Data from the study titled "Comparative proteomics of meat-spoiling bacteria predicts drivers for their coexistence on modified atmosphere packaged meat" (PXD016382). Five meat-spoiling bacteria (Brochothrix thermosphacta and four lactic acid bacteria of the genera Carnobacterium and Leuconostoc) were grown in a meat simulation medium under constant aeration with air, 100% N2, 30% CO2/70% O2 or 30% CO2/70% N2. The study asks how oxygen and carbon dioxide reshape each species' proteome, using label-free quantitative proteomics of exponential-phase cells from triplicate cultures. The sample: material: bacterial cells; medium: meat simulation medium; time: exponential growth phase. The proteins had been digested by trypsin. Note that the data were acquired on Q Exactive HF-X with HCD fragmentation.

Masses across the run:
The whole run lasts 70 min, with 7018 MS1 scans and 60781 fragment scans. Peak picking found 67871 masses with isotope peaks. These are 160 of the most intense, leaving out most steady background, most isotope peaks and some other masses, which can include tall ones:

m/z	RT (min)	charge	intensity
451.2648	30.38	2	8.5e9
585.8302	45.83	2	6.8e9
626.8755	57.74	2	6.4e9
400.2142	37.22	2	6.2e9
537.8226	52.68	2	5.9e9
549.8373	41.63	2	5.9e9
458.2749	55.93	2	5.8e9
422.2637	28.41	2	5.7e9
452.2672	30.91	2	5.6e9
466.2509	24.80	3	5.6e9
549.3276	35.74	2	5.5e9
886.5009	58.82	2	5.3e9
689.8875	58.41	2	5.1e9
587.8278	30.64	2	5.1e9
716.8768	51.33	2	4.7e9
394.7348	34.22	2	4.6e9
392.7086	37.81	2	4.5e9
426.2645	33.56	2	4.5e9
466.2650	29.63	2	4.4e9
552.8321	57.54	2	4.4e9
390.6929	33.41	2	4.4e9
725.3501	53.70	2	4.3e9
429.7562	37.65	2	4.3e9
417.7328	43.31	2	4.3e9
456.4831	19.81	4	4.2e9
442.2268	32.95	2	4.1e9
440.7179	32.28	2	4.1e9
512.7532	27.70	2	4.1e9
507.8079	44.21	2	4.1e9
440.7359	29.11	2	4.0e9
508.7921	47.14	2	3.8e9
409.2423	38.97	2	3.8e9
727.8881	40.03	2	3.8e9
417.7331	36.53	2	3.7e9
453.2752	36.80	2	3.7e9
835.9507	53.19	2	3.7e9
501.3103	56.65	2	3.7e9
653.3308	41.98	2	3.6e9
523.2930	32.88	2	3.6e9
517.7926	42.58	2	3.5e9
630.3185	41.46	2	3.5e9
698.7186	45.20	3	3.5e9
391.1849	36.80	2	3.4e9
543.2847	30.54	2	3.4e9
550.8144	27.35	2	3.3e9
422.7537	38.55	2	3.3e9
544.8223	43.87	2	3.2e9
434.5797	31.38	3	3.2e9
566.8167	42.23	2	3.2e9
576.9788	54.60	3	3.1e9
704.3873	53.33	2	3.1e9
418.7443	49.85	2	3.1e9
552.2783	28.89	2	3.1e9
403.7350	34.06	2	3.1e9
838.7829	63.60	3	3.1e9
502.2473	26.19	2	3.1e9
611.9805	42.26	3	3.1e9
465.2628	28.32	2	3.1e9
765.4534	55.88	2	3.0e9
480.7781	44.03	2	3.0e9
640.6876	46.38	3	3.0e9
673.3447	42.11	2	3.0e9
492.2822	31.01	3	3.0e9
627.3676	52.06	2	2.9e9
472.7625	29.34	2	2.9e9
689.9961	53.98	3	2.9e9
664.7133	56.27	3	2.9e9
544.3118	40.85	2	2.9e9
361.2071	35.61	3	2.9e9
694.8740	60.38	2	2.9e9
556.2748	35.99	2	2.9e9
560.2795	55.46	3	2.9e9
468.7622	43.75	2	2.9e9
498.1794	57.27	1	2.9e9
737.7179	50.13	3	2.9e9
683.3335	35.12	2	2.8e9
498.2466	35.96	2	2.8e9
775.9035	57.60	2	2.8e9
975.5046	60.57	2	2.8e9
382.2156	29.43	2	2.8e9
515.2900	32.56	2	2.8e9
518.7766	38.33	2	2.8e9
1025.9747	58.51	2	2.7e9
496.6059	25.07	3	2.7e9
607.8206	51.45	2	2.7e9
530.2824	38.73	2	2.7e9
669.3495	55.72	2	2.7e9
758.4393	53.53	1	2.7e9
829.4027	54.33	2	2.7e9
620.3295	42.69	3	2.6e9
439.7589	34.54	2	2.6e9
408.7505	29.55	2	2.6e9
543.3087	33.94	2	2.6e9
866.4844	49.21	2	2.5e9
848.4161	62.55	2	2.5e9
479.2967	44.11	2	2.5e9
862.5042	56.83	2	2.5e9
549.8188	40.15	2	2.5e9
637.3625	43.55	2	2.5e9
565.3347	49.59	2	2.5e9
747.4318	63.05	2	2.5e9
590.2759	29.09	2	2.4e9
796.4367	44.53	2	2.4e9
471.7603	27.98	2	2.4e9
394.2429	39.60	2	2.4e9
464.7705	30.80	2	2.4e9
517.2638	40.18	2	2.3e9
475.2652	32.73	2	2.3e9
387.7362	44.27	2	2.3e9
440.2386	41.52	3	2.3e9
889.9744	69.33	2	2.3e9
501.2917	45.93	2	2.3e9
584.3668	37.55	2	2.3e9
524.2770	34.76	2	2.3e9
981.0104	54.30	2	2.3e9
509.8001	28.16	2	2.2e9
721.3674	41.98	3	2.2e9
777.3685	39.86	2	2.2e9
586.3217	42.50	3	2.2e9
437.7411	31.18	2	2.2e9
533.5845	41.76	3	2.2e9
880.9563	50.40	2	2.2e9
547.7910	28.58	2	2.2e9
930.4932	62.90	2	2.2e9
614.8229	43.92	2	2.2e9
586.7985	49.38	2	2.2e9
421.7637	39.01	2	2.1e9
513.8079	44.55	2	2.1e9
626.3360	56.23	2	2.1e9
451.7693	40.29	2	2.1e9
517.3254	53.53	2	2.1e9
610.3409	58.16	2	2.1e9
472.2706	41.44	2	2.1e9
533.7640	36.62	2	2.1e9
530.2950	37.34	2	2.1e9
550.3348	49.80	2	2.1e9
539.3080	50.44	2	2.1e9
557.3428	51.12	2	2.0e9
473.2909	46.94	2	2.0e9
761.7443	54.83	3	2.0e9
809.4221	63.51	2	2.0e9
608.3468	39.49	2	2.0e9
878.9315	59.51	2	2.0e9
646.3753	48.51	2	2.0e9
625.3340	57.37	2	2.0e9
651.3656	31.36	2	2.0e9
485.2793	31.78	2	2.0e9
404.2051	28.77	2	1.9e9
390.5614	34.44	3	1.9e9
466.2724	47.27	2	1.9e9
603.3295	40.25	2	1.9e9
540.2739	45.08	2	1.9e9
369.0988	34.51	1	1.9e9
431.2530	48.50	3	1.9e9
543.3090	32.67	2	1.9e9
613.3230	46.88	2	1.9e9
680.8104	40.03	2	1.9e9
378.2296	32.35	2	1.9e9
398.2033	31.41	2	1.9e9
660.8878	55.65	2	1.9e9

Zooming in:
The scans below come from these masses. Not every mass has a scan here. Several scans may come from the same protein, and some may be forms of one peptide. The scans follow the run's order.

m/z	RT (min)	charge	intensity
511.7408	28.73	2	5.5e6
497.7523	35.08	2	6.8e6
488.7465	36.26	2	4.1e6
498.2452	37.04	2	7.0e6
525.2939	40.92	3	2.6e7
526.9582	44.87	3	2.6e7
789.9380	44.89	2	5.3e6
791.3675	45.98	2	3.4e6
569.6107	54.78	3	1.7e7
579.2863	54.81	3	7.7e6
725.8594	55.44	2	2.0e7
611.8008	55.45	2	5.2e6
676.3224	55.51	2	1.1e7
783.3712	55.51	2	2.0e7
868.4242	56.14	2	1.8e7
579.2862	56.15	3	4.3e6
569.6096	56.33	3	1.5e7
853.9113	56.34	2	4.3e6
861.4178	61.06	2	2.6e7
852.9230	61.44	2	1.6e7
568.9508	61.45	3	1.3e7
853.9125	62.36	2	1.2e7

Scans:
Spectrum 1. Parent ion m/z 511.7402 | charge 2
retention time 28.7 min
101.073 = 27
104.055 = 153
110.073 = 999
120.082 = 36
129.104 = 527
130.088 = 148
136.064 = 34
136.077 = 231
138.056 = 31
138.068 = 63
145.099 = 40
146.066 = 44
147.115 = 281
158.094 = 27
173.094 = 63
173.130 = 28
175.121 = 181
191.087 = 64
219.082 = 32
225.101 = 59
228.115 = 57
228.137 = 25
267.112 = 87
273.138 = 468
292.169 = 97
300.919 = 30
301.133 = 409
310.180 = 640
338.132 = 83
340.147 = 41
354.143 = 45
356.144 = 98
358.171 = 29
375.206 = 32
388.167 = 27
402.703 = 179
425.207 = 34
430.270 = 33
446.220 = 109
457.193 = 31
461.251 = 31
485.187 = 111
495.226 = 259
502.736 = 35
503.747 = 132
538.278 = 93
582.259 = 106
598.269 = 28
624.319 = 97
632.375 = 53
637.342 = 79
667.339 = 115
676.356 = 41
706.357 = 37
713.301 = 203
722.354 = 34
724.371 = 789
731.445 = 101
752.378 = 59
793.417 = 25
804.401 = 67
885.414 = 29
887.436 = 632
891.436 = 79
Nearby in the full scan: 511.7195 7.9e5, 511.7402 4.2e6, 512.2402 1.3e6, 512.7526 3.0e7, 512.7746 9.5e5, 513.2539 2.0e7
Best match: MSHELDYK (prob. 99%)
From: Zinc-dependent alcohol dehydrogenase family protein (KII88_01880, A0AB35FY11)
What each peak is: 104.06 (imm. M), 110.07 (imm. H), 129.10 (y1-H2O), 130.09 (y1-NH3), 136.08 (imm. Y), 147.12 (y1), 191.09 (a2), 219.08 (b2), 225.10 (int. SH), 267.11 (int. HE), 292.17 (y2-H2O), 310.18 (y2), 338.13 (b3-H2O), 354.14 (int. SHE), 356.14 (b3), 402.70 (y6²⁺), 425.21 (y3), 446.22 (y7²⁺), 457.19 (a4), 485.19 (b4), 495.23 (int. HELD), 502.74 (parent-H2O²⁺), 598.27 (b5), 667.34 (y5), 713.30 (b6), 804.40 (y6), 891.44 (y7)

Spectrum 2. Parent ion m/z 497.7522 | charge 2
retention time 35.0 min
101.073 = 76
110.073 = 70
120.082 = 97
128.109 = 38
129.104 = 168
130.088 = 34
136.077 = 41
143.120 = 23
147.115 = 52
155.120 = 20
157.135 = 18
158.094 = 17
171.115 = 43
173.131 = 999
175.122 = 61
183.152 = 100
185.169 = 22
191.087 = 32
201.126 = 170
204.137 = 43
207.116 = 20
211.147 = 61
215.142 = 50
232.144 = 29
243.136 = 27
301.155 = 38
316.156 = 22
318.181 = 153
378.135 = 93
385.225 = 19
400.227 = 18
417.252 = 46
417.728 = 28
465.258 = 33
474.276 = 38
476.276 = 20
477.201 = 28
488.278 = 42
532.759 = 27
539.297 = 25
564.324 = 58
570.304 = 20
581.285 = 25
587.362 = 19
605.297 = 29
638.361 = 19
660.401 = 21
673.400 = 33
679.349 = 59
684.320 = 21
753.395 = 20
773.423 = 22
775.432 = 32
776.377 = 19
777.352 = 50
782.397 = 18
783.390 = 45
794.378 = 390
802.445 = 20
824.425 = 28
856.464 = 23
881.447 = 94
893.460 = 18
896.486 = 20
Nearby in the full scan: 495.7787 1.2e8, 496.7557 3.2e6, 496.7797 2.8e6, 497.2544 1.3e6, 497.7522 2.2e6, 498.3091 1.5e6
Best match: TVDDFVNGK (prob. 99%)
From: Zinc-dependent alcohol dehydrogenase family protein (KII88_01880, A0AB35FY11)
What each peak is: 120.08 (imm. F), 129.10 (y1-H2O), 130.09 (y1-NH3), 147.12 (y1), 173.13 (a2), 201.13 (b2), 204.14 (y2), 301.16 (y3-NH3), 316.16 (b3), 318.18 (y3), 378.14 (int. DDF), 400.23 (y4-NH3), 417.25 (y4), 477.20 (int. VDDF), 564.32 (y5), 679.35 (y6), 777.35 (y7-NH3), 794.38 (y7)

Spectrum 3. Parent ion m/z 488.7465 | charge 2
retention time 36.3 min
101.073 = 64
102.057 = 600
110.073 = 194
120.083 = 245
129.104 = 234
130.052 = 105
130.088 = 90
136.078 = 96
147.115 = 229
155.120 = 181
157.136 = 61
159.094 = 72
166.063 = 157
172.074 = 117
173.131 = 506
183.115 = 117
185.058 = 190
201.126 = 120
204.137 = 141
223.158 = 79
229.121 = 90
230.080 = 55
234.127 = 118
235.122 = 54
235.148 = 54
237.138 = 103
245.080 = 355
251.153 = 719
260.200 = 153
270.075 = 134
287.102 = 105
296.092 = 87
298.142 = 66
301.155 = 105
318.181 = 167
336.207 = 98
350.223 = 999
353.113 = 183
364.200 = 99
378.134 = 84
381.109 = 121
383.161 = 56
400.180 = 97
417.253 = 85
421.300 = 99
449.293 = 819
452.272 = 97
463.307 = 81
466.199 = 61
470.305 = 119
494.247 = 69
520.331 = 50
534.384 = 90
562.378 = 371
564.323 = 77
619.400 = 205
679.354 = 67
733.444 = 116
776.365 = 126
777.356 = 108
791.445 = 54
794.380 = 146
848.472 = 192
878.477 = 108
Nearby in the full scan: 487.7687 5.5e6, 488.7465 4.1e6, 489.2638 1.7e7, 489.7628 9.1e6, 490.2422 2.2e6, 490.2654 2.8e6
Against scan 2, this peptide measures about 18.01 Da lighter. Recurring here: that scan's y1, y2, y3, y4, y5, y6 and y7. Shifted by that mass: scan 2's b2 to 183.12, b3 to 298.14.
Best match: T(-h2o)VDDFVNGK (prob. 60%); or TVD(-h2o)DFVNGK (prob. 30%); or something unlisted (prob. 10%)
From: Zinc-dependent alcohol dehydrogenase family protein (KII88_01880, A0AB35FY11)
What each peak is for the first candidate: 120.08 (imm. F), 129.10 (y1-H2O), 130.09 (y1-NH3), 147.12 (y1), 155.12 (a2), 183.12 (b2), 204.14 (y2), 298.14 (b3), 301.16 (y3-NH3), 318.18 (y3), 417.25 (y4), 564.32 (y5), 679.35 (y6), 776.37 (y7-H2O), 777.36 (y7-NH3), 794.38 (y7)

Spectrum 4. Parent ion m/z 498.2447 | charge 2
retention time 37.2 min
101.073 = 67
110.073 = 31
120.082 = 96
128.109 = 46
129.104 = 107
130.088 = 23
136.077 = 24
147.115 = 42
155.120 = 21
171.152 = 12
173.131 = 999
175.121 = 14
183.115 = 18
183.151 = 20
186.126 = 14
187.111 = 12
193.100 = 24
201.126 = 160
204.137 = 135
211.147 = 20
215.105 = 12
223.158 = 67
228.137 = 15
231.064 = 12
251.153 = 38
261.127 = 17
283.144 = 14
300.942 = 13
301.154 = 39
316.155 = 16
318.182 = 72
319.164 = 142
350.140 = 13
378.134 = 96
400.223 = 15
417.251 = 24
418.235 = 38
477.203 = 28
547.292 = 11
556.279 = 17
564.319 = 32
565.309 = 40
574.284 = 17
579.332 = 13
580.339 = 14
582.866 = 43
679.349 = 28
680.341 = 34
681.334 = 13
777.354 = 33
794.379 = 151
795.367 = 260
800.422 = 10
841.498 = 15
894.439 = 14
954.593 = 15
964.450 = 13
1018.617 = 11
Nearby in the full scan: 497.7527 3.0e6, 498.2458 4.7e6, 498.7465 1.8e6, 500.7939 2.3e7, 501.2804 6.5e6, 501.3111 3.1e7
Relative to scan 2, this peptide measures about 0.99 Da heavier. Shared peaks include that scan's b2, b3, y1 and y2. Moved by the same mass: scan 2's y3 to 319.16, y4 to 418.24, y5 to 565.31, y7 to 795.37.
Best match: TVDDFVN(deam)GK (prob. 95%)
From: Zinc-dependent alcohol dehydrogenase family protein (KII88_01880, A0AB35FY11)
What each peak is: 120.08 (imm. F), 129.10 (y1-H2O), 130.09 (y1-NH3), 147.12 (y1), 173.13 (a2), 183.12 (b2-H2O), 186.13 (y2-H2O), 187.11 (y2-NH3), 201.13 (b2), 204.14 (y2), 215.11 (int. VD), 231.06 (int. DD), 301.15 (y3-H2O), 316.16 (b3), 319.16 (y3), 378.13 (int. DDF), 400.22 (y4-H2O), 418.24 (y4), 477.20 (int. VDDF), 565.31 (y5), 777.35 (y7-H2O), 795.37 (y7), 894.44 (y8)

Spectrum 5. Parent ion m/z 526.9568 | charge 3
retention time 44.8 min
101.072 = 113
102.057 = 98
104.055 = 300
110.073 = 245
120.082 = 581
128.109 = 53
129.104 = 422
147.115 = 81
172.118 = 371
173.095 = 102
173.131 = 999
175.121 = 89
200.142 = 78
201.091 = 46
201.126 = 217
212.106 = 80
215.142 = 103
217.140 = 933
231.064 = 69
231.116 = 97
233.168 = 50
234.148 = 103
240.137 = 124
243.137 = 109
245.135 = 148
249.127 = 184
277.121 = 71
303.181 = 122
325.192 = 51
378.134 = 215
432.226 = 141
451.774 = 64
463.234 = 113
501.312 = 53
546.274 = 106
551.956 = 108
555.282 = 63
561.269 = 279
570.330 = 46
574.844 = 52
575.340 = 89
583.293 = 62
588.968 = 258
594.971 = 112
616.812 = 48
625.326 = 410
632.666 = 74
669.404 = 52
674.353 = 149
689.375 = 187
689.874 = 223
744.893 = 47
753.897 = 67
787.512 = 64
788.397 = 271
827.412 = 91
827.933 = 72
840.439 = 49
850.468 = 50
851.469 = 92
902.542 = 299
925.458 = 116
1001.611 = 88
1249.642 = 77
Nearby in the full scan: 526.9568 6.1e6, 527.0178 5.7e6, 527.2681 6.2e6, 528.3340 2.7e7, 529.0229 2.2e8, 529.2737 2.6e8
Relative to scan 4, the neutral mass is about 583.37 Da heavier. The peaks in common include that scan's b2 and y1. Shifted by that mass: that scan's y2 to 787.51 (y8 here), y3 to 902.54 (y9 here), y4 to 1001.61 (y10 here).
Best match: TVDDFVN(deam)GKLGVVSK (prob. 99%)
From: Zinc-dependent alcohol dehydrogenase family protein (KII88_01880, A0AB35FY11)
What each peak is: 120.08 (imm. F), 129.10 (y1-H2O), 147.12 (y1), 173.13 (a2), 201.13 (b2), 234.15 (y2), 378.13 (int. DDF), 451.77 (y9²⁺), 501.31 (y10²⁺), 574.84 (y11²⁺), 689.87 (y13²⁺), 787.51 (y8), 902.54 (y9), 1001.61 (y10)

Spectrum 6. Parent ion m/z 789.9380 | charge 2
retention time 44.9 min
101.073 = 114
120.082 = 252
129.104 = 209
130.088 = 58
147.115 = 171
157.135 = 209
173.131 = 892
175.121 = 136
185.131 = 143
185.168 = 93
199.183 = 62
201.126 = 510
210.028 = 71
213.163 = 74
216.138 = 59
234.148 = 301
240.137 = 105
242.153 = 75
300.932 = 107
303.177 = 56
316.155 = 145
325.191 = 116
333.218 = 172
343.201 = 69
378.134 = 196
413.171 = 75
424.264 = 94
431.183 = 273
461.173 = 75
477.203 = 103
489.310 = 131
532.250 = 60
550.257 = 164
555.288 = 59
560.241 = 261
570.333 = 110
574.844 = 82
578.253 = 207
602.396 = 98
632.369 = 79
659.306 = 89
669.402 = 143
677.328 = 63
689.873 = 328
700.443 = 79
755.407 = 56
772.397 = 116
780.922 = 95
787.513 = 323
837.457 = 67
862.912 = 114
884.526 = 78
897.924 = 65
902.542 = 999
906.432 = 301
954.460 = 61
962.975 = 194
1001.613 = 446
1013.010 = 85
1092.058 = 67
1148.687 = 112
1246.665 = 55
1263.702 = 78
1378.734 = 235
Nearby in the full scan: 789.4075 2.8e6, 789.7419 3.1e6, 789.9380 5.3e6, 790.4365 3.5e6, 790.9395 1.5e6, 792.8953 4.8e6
Same neutral mass as scan 5, in a different charge state and at about the same time. The peaks in common include that scan's b2, y1, y2, y8, y9, y10, y11²⁺ and y13²⁺.
Best match: TVDDFVN(deam)GKLGVVSK (prob. 99%)
From: Zinc-dependent alcohol dehydrogenase family protein (KII88_01880, A0AB35FY11)
What each peak is: 120.08 (imm. F), 129.10 (y1-H2O), 130.09 (y1-NH3), 147.12 (y1), 173.13 (a2), 201.13 (b2), 216.14 (y2-H2O), 234.15 (y2), 316.16 (b3), 333.22 (y3), 343.20 (int. GVVS), 378.13 (int. DDF), 413.17 (b4-H2O), 431.18 (b4), 477.20 (int. VDDF), 489.31 (y5), 550.26 (a5), 560.24 (b5-H2O), 574.84 (y11²⁺), 578.25 (b5), 602.40 (y6), 659.31 (b6-H2O), 677.33 (b6), 689.87 (y13²⁺), 780.92 (parent-H2O²⁺), 787.51 (y8), 884.53 (y9-H2O), 902.54 (y9), 1001.61 (y10), 1148.69 (y11), 1263.70 (y12), 1378.73 (y13)

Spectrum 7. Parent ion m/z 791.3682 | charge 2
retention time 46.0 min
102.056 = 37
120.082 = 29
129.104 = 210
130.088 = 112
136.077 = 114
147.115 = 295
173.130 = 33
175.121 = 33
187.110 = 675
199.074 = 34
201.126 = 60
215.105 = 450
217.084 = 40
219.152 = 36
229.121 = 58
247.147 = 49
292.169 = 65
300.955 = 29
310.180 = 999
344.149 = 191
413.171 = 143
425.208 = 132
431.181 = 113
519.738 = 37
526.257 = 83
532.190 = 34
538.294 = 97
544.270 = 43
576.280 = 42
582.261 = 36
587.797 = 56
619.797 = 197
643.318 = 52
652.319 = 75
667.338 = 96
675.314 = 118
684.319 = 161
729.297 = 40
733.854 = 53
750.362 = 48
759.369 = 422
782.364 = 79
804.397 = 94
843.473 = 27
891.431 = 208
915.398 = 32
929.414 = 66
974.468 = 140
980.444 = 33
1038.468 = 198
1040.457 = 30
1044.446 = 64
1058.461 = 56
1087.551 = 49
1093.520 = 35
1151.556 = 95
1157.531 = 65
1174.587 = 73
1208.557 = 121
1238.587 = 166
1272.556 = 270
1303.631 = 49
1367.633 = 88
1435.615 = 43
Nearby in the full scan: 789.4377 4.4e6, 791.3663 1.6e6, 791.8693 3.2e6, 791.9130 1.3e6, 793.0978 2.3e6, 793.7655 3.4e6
Against scan 1, the neutral mass is about 559.26 Da heavier. Shared peaks include that scan's y1, y2, y3, y5, y6 and y7. Shifted by that mass: that scan's b3 to 915.40 (b8 here), b4 to 1044.45 (b9 here), b5 to 1157.53 (b10 here), b6 to 1272.56 (b11 here).
Best match: DVESLM(ox)SHELDYK (prob. 99%)
From: Zinc-dependent alcohol dehydrogenase family protein (KII88_01880, A0AB35FY11)
What each peak is: 102.06 (imm. E), 129.10 (y1-H2O), 130.09 (y1-NH3), 136.08 (imm. Y), 147.12 (y1), 173.13 (int. SL-CO), 187.11 (a2), 199.07 (int. ES-H2O), 201.13 (int. SL), 215.11 (b2), 217.08 (int. ES), 229.12 (int. VE), 292.17 (y2-H2O), 310.18 (y2), 344.15 (b3), 413.17 (b4-H2O), 425.21 (y3), 431.18 (b4), 519.74 (y8²⁺), 526.26 (b5-H2O), 538.29 (y4), 544.27 (b5), 576.28 (y9²⁺), 587.80 (y10-CH4SO²⁺), 619.80 (y10²⁺), 652.32 (y11-CH4SO²⁺), 667.34 (y5), 675.31 (y11-H2O²⁺), 684.32 (y11²⁺), 733.85 (y12²⁺), 759.37 (parent-CH4SO²⁺), 782.36 (parent-H2O²⁺), 804.40 (y6), 891.43 (y7), 915.40 (b8), 974.47 (y8-CH4SO), 980.44 (b9-CH4SO), 1038.47 (y8), 1044.45 (b9), 1087.55 (y9-CH4SO), 1151.56 (y9), 1157.53 (b10), 1174.59 (y10-CH4SO), 1208.56 (b11-CH4SO), 1238.59 (y10), 1272.56 (b11), 1303.63 (y11-CH4SO), 1367.63 (y11), 1435.62 (b12)

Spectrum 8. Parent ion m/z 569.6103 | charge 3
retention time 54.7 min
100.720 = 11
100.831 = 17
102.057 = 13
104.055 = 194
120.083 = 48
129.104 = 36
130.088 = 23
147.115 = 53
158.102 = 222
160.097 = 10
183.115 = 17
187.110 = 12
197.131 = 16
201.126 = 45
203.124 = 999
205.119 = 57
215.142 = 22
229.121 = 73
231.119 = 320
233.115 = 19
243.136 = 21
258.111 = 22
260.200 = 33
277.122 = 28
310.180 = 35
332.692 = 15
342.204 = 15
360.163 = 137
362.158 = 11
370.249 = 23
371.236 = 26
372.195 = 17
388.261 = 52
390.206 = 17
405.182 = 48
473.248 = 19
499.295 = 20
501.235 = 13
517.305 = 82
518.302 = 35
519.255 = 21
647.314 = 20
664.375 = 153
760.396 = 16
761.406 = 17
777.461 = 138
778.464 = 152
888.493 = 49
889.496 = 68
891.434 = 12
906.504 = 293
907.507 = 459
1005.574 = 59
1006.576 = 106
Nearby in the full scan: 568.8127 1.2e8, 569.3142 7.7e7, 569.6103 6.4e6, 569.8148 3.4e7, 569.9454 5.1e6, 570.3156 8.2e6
Best match: not identified

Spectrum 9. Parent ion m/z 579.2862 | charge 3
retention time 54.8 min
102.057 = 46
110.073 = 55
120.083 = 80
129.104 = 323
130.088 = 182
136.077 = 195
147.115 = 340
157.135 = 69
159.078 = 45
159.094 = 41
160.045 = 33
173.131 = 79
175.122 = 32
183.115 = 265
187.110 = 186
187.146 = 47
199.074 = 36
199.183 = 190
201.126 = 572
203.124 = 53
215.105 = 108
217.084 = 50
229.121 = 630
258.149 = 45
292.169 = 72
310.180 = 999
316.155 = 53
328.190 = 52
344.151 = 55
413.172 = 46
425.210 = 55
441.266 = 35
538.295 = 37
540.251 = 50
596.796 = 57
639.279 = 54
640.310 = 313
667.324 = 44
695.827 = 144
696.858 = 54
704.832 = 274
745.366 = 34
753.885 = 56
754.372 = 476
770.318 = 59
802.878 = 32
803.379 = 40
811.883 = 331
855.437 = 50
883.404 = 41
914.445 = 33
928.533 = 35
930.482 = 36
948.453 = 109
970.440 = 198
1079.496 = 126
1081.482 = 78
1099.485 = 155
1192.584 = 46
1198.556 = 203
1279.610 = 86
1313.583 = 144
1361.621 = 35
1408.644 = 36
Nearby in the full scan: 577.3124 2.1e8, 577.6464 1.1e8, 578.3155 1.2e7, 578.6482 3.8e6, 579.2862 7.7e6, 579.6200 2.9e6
Compared with scan 1, this peptide measures about 713.37 Da heavier. Recurring here: that scan's y1, y2 and y3. Moved by the same mass: scan 1's b4 to 1198.56 (b10 here).
Best match: LDVESLMSH(cam)ELDYK (prob. 65%); or LDVESLMSHE(cam)LDYK (prob. 5%); or something unlisted (prob. 30%)
From: Zinc-dependent alcohol dehydrogenase family protein (KII88_01880, A0AB35FY11), if the peptide is right
What each peak is for the first candidate: 102.06 (imm. E), 110.07 (imm. H), 129.10 (y1-H2O), 130.09 (y1-NH3), 136.08 (imm. Y), 147.12 (y1), 187.11 (int. DV-CO), 199.07 (int. ES-H2O), 201.13 (a2), 215.11 (int. DV), 217.08 (int. ES), 229.12 (b2), 292.17 (y2-H2O), 310.18 (y2), 316.16 (int. VES), 328.19 (b3), 344.15 (int. DVE), 425.21 (y3), 538.30 (y4), 540.25 (y8²⁺), 596.80 (y9²⁺), 640.31 (y10²⁺), 695.83 (y11-H2O²⁺), 704.83 (y11²⁺), 745.37 (y12-H2O²⁺), 754.37 (y12²⁺), 802.88 (y13-H2O²⁺), 803.38 (y13-H2O²⁺ M+1), 811.88 (y13²⁺), 948.45 (y7), 1079.50 (y8), 1192.58 (y9), 1198.56 (b10), 1279.61 (y10)

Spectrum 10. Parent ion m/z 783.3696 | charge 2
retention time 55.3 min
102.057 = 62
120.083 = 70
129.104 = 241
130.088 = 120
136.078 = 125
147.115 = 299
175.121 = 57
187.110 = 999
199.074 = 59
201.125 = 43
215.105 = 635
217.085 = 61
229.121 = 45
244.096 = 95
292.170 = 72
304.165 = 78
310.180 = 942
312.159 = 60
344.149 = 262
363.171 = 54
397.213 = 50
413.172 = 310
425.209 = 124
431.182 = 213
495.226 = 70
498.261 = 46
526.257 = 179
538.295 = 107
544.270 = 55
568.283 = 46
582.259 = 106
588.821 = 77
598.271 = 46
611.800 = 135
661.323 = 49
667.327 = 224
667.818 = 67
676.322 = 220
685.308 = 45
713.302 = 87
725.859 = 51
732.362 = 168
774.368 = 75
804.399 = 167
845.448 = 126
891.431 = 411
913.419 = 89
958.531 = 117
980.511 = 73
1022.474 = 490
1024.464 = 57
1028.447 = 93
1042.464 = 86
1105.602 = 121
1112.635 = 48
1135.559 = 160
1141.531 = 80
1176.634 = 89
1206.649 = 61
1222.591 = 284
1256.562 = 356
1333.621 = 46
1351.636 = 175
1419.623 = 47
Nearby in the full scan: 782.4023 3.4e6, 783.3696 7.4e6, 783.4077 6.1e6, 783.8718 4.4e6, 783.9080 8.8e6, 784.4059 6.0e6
Against scan 7, the neutral mass is about 16.00 Da lighter. Shared peaks include that scan's b4, b5, y1, y2, y3, y4, y6 and y7. Shifted by that mass: scan 7's b9 to 1028.45, b10 to 1141.53, b11 to 1256.56, b12 to 1419.62, y8 to 1022.47.
Best match: DVESLMSHELDYK (prob. 99%)
From: Zinc-dependent alcohol dehydrogenase family protein (KII88_01880, A0AB35FY11)
What each peak is: 102.06 (imm. E), 129.10 (y1-H2O), 130.09 (y1-NH3), 136.08 (imm. Y), 147.12 (y1), 187.11 (a2), 199.07 (int. ES-H2O), 201.13 (int. SL), 215.11 (b2), 217.09 (int. ES), 229.12 (int. VE), 292.17 (y2-H2O), 310.18 (y2), 344.15 (b3), 413.17 (b4-H2O), 425.21 (y3), 431.18 (b4), 495.23 (int. HELD), 526.26 (b5-H2O), 538.30 (y4), 544.27 (b5), 568.28 (y9²⁺), 611.80 (y10²⁺), 676.32 (y11²⁺), 725.86 (y12²⁺), 774.37 (parent-H2O²⁺), 804.40 (y6), 891.43 (y7), 1022.47 (y8), 1028.45 (b9), 1135.56 (y9), 1141.53 (b10), 1222.59 (y10), 1256.56 (b11), 1333.62 (y11-H2O), 1351.64 (y11), 1419.62 (b12)

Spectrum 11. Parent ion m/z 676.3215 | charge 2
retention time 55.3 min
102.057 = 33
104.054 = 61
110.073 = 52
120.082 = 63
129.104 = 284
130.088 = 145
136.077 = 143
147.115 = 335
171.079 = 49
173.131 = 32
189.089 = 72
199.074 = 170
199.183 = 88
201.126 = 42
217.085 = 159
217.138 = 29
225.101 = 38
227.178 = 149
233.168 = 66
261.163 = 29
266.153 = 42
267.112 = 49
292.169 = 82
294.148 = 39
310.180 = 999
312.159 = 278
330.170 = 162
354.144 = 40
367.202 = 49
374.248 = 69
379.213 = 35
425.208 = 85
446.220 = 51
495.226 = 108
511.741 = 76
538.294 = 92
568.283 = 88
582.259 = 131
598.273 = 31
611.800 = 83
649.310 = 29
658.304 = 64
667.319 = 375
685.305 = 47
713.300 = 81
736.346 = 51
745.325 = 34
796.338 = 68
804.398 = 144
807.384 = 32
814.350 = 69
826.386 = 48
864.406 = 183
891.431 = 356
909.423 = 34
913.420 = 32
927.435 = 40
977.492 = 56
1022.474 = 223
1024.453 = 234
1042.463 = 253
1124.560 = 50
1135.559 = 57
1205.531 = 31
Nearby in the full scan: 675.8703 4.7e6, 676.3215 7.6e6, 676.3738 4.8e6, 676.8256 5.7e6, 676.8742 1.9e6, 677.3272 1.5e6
Compared with scan 10, the neutral mass is about 214.10 Da lighter. The two peak together, so the shorter may have broken off the longer in the ion source. Recurring here: scan 10's y3, y4, y6, y7, y8, y9, y9²⁺ and y10²⁺. Moved by the same mass: that scan's b4 to 217.09 (b2 here), b5 to 330.17 (b3 here), b9 to 814.35 (b7 here), b10 to 927.44 (b8 here), b11 to 1042.46 (b9 here).
Best match: ESLMSHELDYK (prob. 99%)
From: Zinc-dependent alcohol dehydrogenase family protein (KII88_01880, A0AB35FY11)
What each peak is: 102.06 (a1), 104.05 (imm. M), 110.07 (imm. H), 129.10 (y1-H2O), 130.09 (y1-NH3), 136.08 (imm. Y), 147.12 (y1), 173.13 (int. SL-CO), 189.09 (a2), 199.07 (b2-H2O), 201.13 (int. SL), 217.09 (b2), 225.10 (int. SH), 267.11 (int. HE), 292.17 (y2-H2O), 310.18 (y2), 312.16 (b3-H2O), 330.17 (b3), 354.14 (int. SHE), 425.21 (y3), 446.22 (y7²⁺), 495.23 (int. HELD), 511.74 (y8²⁺), 538.29 (y4), 568.28 (y9²⁺), 611.80 (y10²⁺), 667.32 (parent-H2O²⁺), 685.31 (b6), 796.34 (b7-H2O), 804.40 (y6), 814.35 (b7), 891.43 (y7), 909.42 (b8-H2O), 927.44 (b8), 1022.47 (y8), 1024.45 (b9-H2O), 1042.46 (b9), 1135.56 (y9), 1205.53 (b10)

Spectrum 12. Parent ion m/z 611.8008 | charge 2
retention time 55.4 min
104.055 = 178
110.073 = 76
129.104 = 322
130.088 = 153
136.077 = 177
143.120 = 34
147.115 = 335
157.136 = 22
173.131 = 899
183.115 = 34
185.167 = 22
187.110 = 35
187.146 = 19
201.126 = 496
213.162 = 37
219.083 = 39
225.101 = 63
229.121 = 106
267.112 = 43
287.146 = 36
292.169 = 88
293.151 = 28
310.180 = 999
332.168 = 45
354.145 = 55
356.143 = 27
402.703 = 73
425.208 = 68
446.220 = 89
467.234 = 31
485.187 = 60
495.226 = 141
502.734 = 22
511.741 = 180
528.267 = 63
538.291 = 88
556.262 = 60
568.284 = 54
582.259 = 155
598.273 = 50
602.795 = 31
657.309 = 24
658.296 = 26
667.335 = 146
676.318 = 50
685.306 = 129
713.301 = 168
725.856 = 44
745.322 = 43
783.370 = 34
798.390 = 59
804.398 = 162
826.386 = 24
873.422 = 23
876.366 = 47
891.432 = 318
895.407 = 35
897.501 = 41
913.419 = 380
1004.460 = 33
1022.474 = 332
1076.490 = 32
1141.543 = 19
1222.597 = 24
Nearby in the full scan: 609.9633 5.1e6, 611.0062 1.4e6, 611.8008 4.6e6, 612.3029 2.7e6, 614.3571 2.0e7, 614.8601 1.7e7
Against scan 11, this peptide measures about 129.04 Da lighter. The peaks in common include that scan's y3, y4, y6, y7, y7²⁺, y8, y8²⁺ and y9²⁺. Shifted by that mass: scan 11's b3 to 201.13 (b2 here), b6 to 556.26 (b5 here), b7 to 685.31 (b6 here), b8 to 798.39 (b7 here), b9 to 913.42 (b8 here).
Best match: SLMSHELDYK (prob. 99%)
From: Zinc-dependent alcohol dehydrogenase family protein (KII88_01880, A0AB35FY11)
What each peak is: 104.06 (imm. M), 110.07 (imm. H), 129.10 (y1-H2O), 130.09 (y1-NH3), 136.08 (imm. Y), 147.12 (y1), 173.13 (a2), 183.12 (b2-H2O), 201.13 (b2), 219.08 (int. MS), 225.10 (int. SH), 229.12 (int. LD), 267.11 (int. HE), 292.17 (y2-H2O), 293.15 (y2-NH3), 310.18 (y2), 332.17 (b3), 354.15 (int. SHE), 356.14 (int. MSH), 402.70 (y6²⁺), 425.21 (y3), 446.22 (y7²⁺), 467.23 (int. SHEL), 485.19 (int. MSHE), 495.23 (int. HELD), 502.73 (y8-H2O²⁺), 511.74 (y8²⁺), 528.27 (a5), 538.29 (y4), 556.26 (b5), 568.28 (y9²⁺), 602.80 (parent-H2O²⁺), 657.31 (a6), 667.34 (y5), 685.31 (b6), 798.39 (b7), 804.40 (y6), 873.42 (y7-H2O), 891.43 (y7), 895.41 (b8-H2O), 913.42 (b8), 1004.46 (y8-H2O), 1022.47 (y8), 1076.49 (b9), 1222.60 (parent)

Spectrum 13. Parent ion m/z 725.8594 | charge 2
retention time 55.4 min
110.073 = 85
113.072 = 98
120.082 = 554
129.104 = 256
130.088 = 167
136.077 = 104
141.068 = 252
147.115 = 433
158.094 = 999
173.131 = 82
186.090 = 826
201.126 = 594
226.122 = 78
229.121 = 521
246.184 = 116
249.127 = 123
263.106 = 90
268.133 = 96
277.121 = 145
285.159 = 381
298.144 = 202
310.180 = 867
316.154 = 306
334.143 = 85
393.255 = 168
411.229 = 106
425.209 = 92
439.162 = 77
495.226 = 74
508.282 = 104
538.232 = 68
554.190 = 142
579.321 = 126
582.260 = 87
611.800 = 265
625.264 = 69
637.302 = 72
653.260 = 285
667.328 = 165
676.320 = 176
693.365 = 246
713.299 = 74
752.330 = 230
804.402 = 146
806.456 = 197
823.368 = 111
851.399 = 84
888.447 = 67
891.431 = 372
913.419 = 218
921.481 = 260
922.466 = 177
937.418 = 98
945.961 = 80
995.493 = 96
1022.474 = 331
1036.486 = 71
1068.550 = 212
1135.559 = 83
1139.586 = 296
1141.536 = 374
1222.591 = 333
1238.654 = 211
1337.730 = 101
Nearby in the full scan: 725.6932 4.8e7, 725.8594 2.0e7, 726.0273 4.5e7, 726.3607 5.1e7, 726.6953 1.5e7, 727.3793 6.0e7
Relative to scan 11, this peptide measures about 99.08 Da heavier. The peaks in common include that scan's y1, y2, y3, y6, y7, y8, y9 and y10²⁺. Shifted by that mass: that scan's b2 to 316.15 (b3 here), b7 to 913.42 (b8 here), b9 to 1141.54 (b10 here).
Best match: VESLMSHELDYK (prob. 99%)
From: Zinc-dependent alcohol dehydrogenase family protein (KII88_01880, A0AB35FY11)
What each peak is: 110.07 (imm. H), 129.10 (y1-H2O), 130.09 (y1-NH3), 136.08 (imm. Y), 147.12 (y1), 201.13 (a2), 229.12 (b2), 298.14 (b3-H2O), 310.18 (y2), 316.15 (b3), 411.23 (b4-H2O), 425.21 (y3), 495.23 (int. HELD), 611.80 (y10²⁺), 676.32 (y11²⁺), 804.40 (y6), 891.43 (y7), 913.42 (b8), 1022.47 (y8), 1135.56 (y9), 1141.54 (b10), 1222.59 (y10)

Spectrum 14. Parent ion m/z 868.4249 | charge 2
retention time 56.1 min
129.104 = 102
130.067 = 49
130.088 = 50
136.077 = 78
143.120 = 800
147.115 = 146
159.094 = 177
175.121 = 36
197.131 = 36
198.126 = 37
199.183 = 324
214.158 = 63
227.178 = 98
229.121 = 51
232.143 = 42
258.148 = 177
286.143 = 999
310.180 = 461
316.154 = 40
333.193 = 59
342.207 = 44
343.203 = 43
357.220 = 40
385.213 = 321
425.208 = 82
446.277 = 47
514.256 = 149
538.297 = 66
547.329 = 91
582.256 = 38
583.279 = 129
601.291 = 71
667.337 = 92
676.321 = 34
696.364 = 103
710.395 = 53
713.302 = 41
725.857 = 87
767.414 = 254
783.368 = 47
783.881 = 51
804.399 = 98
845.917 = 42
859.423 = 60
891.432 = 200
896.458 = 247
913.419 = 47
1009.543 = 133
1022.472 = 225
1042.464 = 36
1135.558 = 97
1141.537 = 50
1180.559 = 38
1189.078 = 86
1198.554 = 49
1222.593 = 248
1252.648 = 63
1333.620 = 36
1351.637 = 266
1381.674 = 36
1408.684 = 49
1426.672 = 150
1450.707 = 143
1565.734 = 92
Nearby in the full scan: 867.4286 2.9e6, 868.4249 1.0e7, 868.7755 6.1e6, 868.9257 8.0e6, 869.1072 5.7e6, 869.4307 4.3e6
Compared with scan 10, this peptide measures about 170.11 Da heavier. The peaks in common include scan 10's y6, y7, y8, y9, y10, y11, y11²⁺ and y12²⁺. Moved by the same mass: that scan's b2 to 385.21 (b3 here), b3 to 514.26 (b4 here), b4 to 601.29 (b5 here), b9 to 1198.55 (b10 here), b11 to 1426.67 (b12 here).
Best match: (cam)-LDVESLMSHELDYK (prob. 85%); or something unlisted (prob. 15%)
From: Zinc-dependent alcohol dehydrogenase family protein (KII88_01880, A0AB35FY11)
What each peak is: 129.10 (y1-H2O), 130.09 (y1-NH3), 136.08 (imm. Y), 143.12 (a1), 147.12 (y1), 229.12 (int. VE), 258.15 (a2), 286.14 (b2), 310.18 (y2), 316.15 (int. VES), 357.22 (a3), 385.21 (b3), 425.21 (y3), 514.26 (b4), 538.30 (y4), 583.28 (b5-H2O), 601.29 (b5), 667.34 (y5), 676.32 (y11²⁺), 696.36 (b6-H2O), 725.86 (y12²⁺), 783.37 (y13²⁺), 804.40 (y6), 859.42 (parent-H2O²⁺), 891.43 (y7), 1022.47 (y8), 1135.56 (y9), 1198.55 (b10), 1222.59 (y10), 1333.62 (y11-H2O), 1351.64 (y11), 1426.67 (b12), 1450.71 (y12), 1565.73 (y13)

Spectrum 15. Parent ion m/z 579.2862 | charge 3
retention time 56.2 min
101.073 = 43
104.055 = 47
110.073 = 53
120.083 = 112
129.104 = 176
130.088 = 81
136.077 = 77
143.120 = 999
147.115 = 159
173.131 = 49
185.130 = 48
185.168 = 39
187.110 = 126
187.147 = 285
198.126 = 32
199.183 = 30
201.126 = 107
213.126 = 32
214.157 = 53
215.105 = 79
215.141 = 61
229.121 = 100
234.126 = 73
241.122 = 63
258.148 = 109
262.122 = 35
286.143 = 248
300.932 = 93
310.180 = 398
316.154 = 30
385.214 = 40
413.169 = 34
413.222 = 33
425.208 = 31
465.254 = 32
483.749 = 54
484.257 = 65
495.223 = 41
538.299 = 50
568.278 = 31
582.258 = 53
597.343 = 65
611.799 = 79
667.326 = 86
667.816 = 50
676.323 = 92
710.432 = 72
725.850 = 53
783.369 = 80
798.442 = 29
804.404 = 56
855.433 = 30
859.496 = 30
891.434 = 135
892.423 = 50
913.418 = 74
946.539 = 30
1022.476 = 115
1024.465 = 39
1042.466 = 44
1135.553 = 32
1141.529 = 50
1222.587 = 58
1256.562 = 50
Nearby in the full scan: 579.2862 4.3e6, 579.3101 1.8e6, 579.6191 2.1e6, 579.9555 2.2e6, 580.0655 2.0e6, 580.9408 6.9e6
The same neutral mass as scan 14, in a different charge state and at about the same time. Shared peaks include scan 14's y6, y7, y8, y9, y10, y11²⁺, y12²⁺ and y13²⁺.
Best match: (cam)-LDVESLMSHELDYK (prob. 85%); or something unlisted (prob. 15%)
From: Zinc-dependent alcohol dehydrogenase family protein (KII88_01880, A0AB35FY11)
What each peak is: 104.06 (imm. M), 110.07 (imm. H), 129.10 (y1-H2O), 130.09 (y1-NH3), 136.08 (imm. Y), 143.12 (a1), 147.12 (y1), 173.13 (int. SL-CO), 187.11 (int. DV-CO), 201.13 (int. SL), 215.11 (int. DV), 229.12 (int. VE), 258.15 (a2), 286.14 (b2), 310.18 (y2), 316.15 (int. VES), 385.21 (b3), 425.21 (y3), 495.22 (int. HELD), 538.30 (y4), 568.28 (y9²⁺), 611.80 (y10²⁺), 667.33 (y5), 667.82 (y11-NH3²⁺), 676.32 (y11²⁺), 725.85 (y12²⁺), 783.37 (y13²⁺), 804.40 (y6), 891.43 (y7), 1022.48 (y8), 1135.55 (y9), 1222.59 (y10)

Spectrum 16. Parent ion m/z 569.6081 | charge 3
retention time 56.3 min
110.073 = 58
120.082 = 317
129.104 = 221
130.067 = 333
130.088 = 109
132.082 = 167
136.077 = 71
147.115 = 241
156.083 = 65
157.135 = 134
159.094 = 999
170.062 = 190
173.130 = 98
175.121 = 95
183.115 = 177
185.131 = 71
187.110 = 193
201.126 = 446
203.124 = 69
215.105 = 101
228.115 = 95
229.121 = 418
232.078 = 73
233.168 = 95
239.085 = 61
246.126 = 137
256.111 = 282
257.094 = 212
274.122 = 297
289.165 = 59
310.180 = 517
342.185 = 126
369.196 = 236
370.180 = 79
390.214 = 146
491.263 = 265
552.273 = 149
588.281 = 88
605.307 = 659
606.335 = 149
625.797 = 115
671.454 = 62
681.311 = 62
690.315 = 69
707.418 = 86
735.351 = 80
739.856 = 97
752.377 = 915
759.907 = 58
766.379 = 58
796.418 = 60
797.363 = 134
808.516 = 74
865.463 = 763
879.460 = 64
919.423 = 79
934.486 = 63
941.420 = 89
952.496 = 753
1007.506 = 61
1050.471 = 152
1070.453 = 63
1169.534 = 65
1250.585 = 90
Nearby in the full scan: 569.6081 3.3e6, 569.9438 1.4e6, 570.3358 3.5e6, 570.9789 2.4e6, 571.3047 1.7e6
Compared with scan 14, the neutral mass is about 29.03 Da lighter. Shared peaks include that scan's y1 and y2. Shifted by that mass: scan 14's b10 to 1169.53.
Best match: LDVESLMS(fo)HELDYK (prob. 85%); or something unlisted (prob. 15%)
From: Zinc-dependent alcohol dehydrogenase family protein (KII88_01880, A0AB35FY11)
What each peak is: 110.07 (imm. H), 129.10 (y1-H2O), 130.09 (y1-NH3), 136.08 (imm. Y), 147.12 (y1), 201.13 (a2), 229.12 (b2), 310.18 (y2), 625.80 (y10²⁺), 681.31 (y11-H2O²⁺), 690.32 (y11²⁺), 739.86 (y12²⁺), 797.36 (y13²⁺), 919.42 (y7), 1050.47 (y8), 1169.53 (b10), 1250.59 (y10)

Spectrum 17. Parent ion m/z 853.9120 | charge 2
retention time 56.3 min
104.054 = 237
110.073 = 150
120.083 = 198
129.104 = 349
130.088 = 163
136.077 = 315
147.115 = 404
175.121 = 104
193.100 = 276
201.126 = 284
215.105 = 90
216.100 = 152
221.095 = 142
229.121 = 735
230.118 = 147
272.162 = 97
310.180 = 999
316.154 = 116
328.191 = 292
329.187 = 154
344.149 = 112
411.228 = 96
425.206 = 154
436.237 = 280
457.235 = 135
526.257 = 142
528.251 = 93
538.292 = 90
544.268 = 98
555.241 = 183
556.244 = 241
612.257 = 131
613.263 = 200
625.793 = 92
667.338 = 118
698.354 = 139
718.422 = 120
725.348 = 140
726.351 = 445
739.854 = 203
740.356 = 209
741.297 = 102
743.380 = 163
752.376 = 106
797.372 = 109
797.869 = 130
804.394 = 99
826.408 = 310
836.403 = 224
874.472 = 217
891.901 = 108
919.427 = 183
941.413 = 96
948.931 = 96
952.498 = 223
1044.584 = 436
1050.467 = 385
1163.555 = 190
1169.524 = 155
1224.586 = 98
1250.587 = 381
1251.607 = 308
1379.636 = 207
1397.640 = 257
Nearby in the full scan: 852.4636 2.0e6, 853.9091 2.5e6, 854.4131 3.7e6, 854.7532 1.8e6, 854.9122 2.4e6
Same neutral mass as scan 16, in a different charge state and at about the same time. The peaks in common include scan 16's y1, y2, y7, y8, y10, y10²⁺, y12²⁺ and y13²⁺.
Best match: LDVESLMS(fo)HELDYK (prob. 90%)
From: Zinc-dependent alcohol dehydrogenase family protein (KII88_01880, A0AB35FY11)
What each peak is: 104.05 (imm. M), 110.07 (imm. H), 129.10 (y1-H2O), 130.09 (y1-NH3), 136.08 (imm. Y), 147.12 (y1), 201.13 (a2), 215.11 (int. DV), 229.12 (b2), 310.18 (y2), 316.15 (int. VES), 328.19 (b3), 344.15 (int. DVE), 425.21 (y3), 457.24 (b4), 526.26 (b5-H2O), 538.29 (y4), 544.27 (b5), 625.79 (y10²⁺), 667.34 (y5), 739.85 (y12²⁺), 740.36 (y12²⁺ M+1), 797.37 (y13²⁺), 797.87 (y13²⁺ M+1), 804.39 (y6), 919.43 (y7), 1050.47 (y8), 1163.56 (y9), 1169.52 (b10), 1250.59 (y10), 1379.64 (y11), 1397.64 (b12)

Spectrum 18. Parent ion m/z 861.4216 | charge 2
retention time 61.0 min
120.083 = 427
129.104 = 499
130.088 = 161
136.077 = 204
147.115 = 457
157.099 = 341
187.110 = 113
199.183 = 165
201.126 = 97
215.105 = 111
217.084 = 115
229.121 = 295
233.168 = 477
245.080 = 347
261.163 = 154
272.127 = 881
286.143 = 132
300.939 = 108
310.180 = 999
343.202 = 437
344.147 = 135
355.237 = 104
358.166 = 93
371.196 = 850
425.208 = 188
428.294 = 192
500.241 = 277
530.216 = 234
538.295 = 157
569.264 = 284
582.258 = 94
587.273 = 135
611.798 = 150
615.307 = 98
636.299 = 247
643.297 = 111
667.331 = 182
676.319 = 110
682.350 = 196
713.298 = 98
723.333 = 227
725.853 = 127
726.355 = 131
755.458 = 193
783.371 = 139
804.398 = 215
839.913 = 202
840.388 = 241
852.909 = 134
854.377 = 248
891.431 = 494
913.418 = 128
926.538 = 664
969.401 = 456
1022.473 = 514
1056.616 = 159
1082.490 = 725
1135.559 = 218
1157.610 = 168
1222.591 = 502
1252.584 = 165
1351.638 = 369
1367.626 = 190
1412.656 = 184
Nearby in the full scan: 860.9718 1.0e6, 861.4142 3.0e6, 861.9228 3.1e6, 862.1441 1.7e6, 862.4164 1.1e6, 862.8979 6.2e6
Relative to scan 14, this peptide measures about 14.01 Da lighter. Recurring here: scan 14's y7, y8, y9, y10, y11, y11²⁺, y12²⁺ and y13²⁺. Shifted by that mass: that scan's b3 to 371.20, b4 to 500.24, b5 to 587.27, b12 to 1412.66.
Best match: (carb)-LDVESLMSHELDYK (prob. 90%)
From: Zinc-dependent alcohol dehydrogenase family protein (KII88_01880, A0AB35FY11)
What each peak is: 129.10 (a1), 130.09 (y1-NH3), 136.08 (imm. Y), 147.12 (y1), 157.10 (b1), 187.11 (int. DV-CO), 201.13 (int. SL), 215.11 (int. DV), 217.08 (int. ES), 229.12 (int. VE), 272.13 (b2), 310.18 (y2), 343.20 (a3), 344.15 (int. DVE), 358.17 (int. ELD), 371.20 (b3), 425.21 (y3), 500.24 (b4), 538.30 (y4), 569.26 (b5-H2O), 587.27 (b5), 611.80 (y10²⁺), 667.33 (y5), 676.32 (y11²⁺), 682.35 (b6-H2O), 725.85 (y12²⁺), 726.36 (y12²⁺ M+1), 783.37 (y13²⁺), 804.40 (y6), 852.91 (parent-NH3²⁺), 891.43 (y7), 1022.47 (y8), 1135.56 (y9), 1222.59 (y10), 1351.64 (y11), 1412.66 (b12)

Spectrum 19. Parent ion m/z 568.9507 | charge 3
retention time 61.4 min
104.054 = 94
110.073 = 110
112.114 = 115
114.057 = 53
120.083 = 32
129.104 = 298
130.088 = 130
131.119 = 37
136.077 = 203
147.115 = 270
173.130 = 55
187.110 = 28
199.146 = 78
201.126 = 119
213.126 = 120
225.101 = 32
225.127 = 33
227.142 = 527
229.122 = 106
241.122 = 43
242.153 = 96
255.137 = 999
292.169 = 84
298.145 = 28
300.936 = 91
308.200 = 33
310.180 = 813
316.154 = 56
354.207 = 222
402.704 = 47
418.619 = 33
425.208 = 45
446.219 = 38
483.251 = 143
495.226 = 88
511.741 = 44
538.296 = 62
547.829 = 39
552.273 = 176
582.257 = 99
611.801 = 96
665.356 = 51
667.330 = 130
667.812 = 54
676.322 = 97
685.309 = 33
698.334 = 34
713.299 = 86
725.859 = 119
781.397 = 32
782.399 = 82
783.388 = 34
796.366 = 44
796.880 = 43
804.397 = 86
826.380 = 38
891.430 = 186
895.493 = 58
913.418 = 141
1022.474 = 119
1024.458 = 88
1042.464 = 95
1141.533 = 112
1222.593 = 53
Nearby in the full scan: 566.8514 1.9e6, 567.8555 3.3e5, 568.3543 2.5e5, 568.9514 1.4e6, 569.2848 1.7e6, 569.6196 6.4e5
Relative to scan 17, the neutral mass is about 1.98 Da lighter. Shared peaks include that scan's y1, y2, y3, y4 and y6.
Best match: (+26)-LDVESLMSHELDYK (prob. 85%); or something unlisted (prob. 15%)
From: Zinc-dependent alcohol dehydrogenase family protein (KII88_01880, A0AB35FY11)
What each peak is: 104.05 (imm. M), 110.07 (imm. H), 112.11 (a1), 129.10 (y1-H2O), 130.09 (y1-NH3), 136.08 (imm. Y), 147.12 (y1), 173.13 (int. SL-CO), 201.13 (int. SL), 225.10 (int. SH), 227.14 (a2), 229.12 (int. VE), 255.14 (b2), 292.17 (y2-H2O), 298.15 (int. VES-H2O), 310.18 (y2), 316.15 (int. VES), 354.21 (b3), 402.70 (y6²⁺), 425.21 (y3), 446.22 (y7²⁺), 483.25 (b4), 495.23 (int. HELD), 511.74 (y8²⁺), 538.30 (y4), 552.27 (b5-H2O), 611.80 (y10²⁺), 665.36 (b6-H2O), 667.81 (y11-NH3²⁺), 676.32 (y11²⁺), 698.33 (b12²⁺), 725.86 (y12²⁺), 804.40 (y6), 891.43 (y7), 1022.47 (y8), 1222.59 (y10)

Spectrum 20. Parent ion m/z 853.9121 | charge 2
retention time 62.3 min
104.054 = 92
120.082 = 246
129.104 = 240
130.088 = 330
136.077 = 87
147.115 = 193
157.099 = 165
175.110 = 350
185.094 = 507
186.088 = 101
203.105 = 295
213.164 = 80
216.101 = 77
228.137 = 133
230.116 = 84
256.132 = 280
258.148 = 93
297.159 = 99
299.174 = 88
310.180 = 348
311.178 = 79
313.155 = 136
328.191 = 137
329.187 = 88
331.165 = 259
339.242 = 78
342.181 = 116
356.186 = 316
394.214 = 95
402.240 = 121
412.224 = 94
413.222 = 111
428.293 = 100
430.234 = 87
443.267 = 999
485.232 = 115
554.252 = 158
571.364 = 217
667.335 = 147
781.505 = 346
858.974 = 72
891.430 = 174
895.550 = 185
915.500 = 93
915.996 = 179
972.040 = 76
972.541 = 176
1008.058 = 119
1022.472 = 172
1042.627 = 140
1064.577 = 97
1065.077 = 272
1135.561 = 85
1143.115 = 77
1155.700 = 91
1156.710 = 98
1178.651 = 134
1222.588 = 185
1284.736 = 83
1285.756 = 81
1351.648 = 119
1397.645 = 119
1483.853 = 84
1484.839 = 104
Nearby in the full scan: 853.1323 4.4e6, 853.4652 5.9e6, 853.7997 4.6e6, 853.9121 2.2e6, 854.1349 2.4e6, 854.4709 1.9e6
Same precursor as scan 17, but 6 min later. A modification may sit on another residue here, which would move the fragments between the two sites. Recurring here: scan 17's b12, y1, y2 and y5.
Best match: (fo)-LDVESLMSHELDYK (prob. 85%); or something unlisted (prob. 15%)
From: Zinc-dependent alcohol dehydrogenase family protein (KII88_01880, A0AB35FY11)
What each peak is: 104.05 (imm. M), 129.10 (y1-H2O), 130.09 (y1-NH3), 136.08 (imm. Y), 147.12 (y1), 310.18 (y2), 328.19 (a3), 356.19 (b3), 485.23 (b4), 554.25 (b5-H2O), 667.34 (y5), 891.43 (y7), 1022.47 (y8), 1135.56 (y9), 1222.59 (y10), 1351.65 (y11), 1397.65 (b12)

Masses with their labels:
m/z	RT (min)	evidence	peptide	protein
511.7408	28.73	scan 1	MSHELDYK	Zinc-dependent alcohol dehydrogenase family protein (A0AB35FY11)
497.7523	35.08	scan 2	TVDDFVNGK	Zinc-dependent alcohol dehydrogenase family protein (A0AB35FY11)
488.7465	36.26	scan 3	T(-h2o)VDDFVNGK (site uncertain)	Zinc-dependent alcohol dehydrogenase family protein (A0AB35FY11)
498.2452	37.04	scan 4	TVDDFVN(deam)GK	Zinc-dependent alcohol dehydrogenase family protein (A0AB35FY11)
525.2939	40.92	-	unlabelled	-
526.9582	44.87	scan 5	TVDDFVN(deam)GKLGVVSK	Zinc-dependent alcohol dehydrogenase family protein (A0AB35FY11)
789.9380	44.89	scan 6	TVDDFVN(deam)GKLGVVSK	Zinc-dependent alcohol dehydrogenase family protein (A0AB35FY11)
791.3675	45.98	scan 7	DVESLM(ox)SHELDYK	Zinc-dependent alcohol dehydrogenase family protein (A0AB35FY11)
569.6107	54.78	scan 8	unlabelled	-
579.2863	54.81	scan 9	LDVESLMSH(cam)ELDYK (uncertain)	Zinc-dependent alcohol dehydrogenase family protein (A0AB35FY11), if the peptide is right
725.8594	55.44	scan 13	VESLMSHELDYK	Zinc-dependent alcohol dehydrogenase family protein (A0AB35FY11)
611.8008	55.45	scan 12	SLMSHELDYK	Zinc-dependent alcohol dehydrogenase family protein (A0AB35FY11)
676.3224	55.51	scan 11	ESLMSHELDYK	Zinc-dependent alcohol dehydrogenase family protein (A0AB35FY11)
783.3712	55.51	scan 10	DVESLMSHELDYK	Zinc-dependent alcohol dehydrogenase family protein (A0AB35FY11)
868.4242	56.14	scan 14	(cam)-LDVESLMSHELDYK	Zinc-dependent alcohol dehydrogenase family protein (A0AB35FY11)
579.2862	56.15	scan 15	(cam)-LDVESLMSHELDYK	Zinc-dependent alcohol dehydrogenase family protein (A0AB35FY11)
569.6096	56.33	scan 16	LDVESLMS(fo)HELDYK	Zinc-dependent alcohol dehydrogenase family protein (A0AB35FY11)
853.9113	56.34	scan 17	LDVESLMS(fo)HELDYK	Zinc-dependent alcohol dehydrogenase family protein (A0AB35FY11)
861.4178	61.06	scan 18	(carb)-LDVESLMSHELDYK	Zinc-dependent alcohol dehydrogenase family protein (A0AB35FY11)
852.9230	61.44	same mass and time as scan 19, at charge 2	(+26)-LDVESLMSHELDYK	Zinc-dependent alcohol dehydrogenase family protein (A0AB35FY11)
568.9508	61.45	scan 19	(+26)-LDVESLMSHELDYK	Zinc-dependent alcohol dehydrogenase family protein (A0AB35FY11)
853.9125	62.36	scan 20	(fo)-LDVESLMSHELDYK	Zinc-dependent alcohol dehydrogenase family protein (A0AB35FY11)

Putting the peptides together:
- Scans 1, 2, 3, 4, 5, 6, 7, 10, 11, 12, 13, 14, 15, 16, 17, 18, 19 and 20: 8 peptides of Zinc-dependent alcohol dehydrogenase family protein (KII88_01880, A0AB35FY11). These scans cover residues 300-328 of its 338 residues. Scan 9 may belong here too.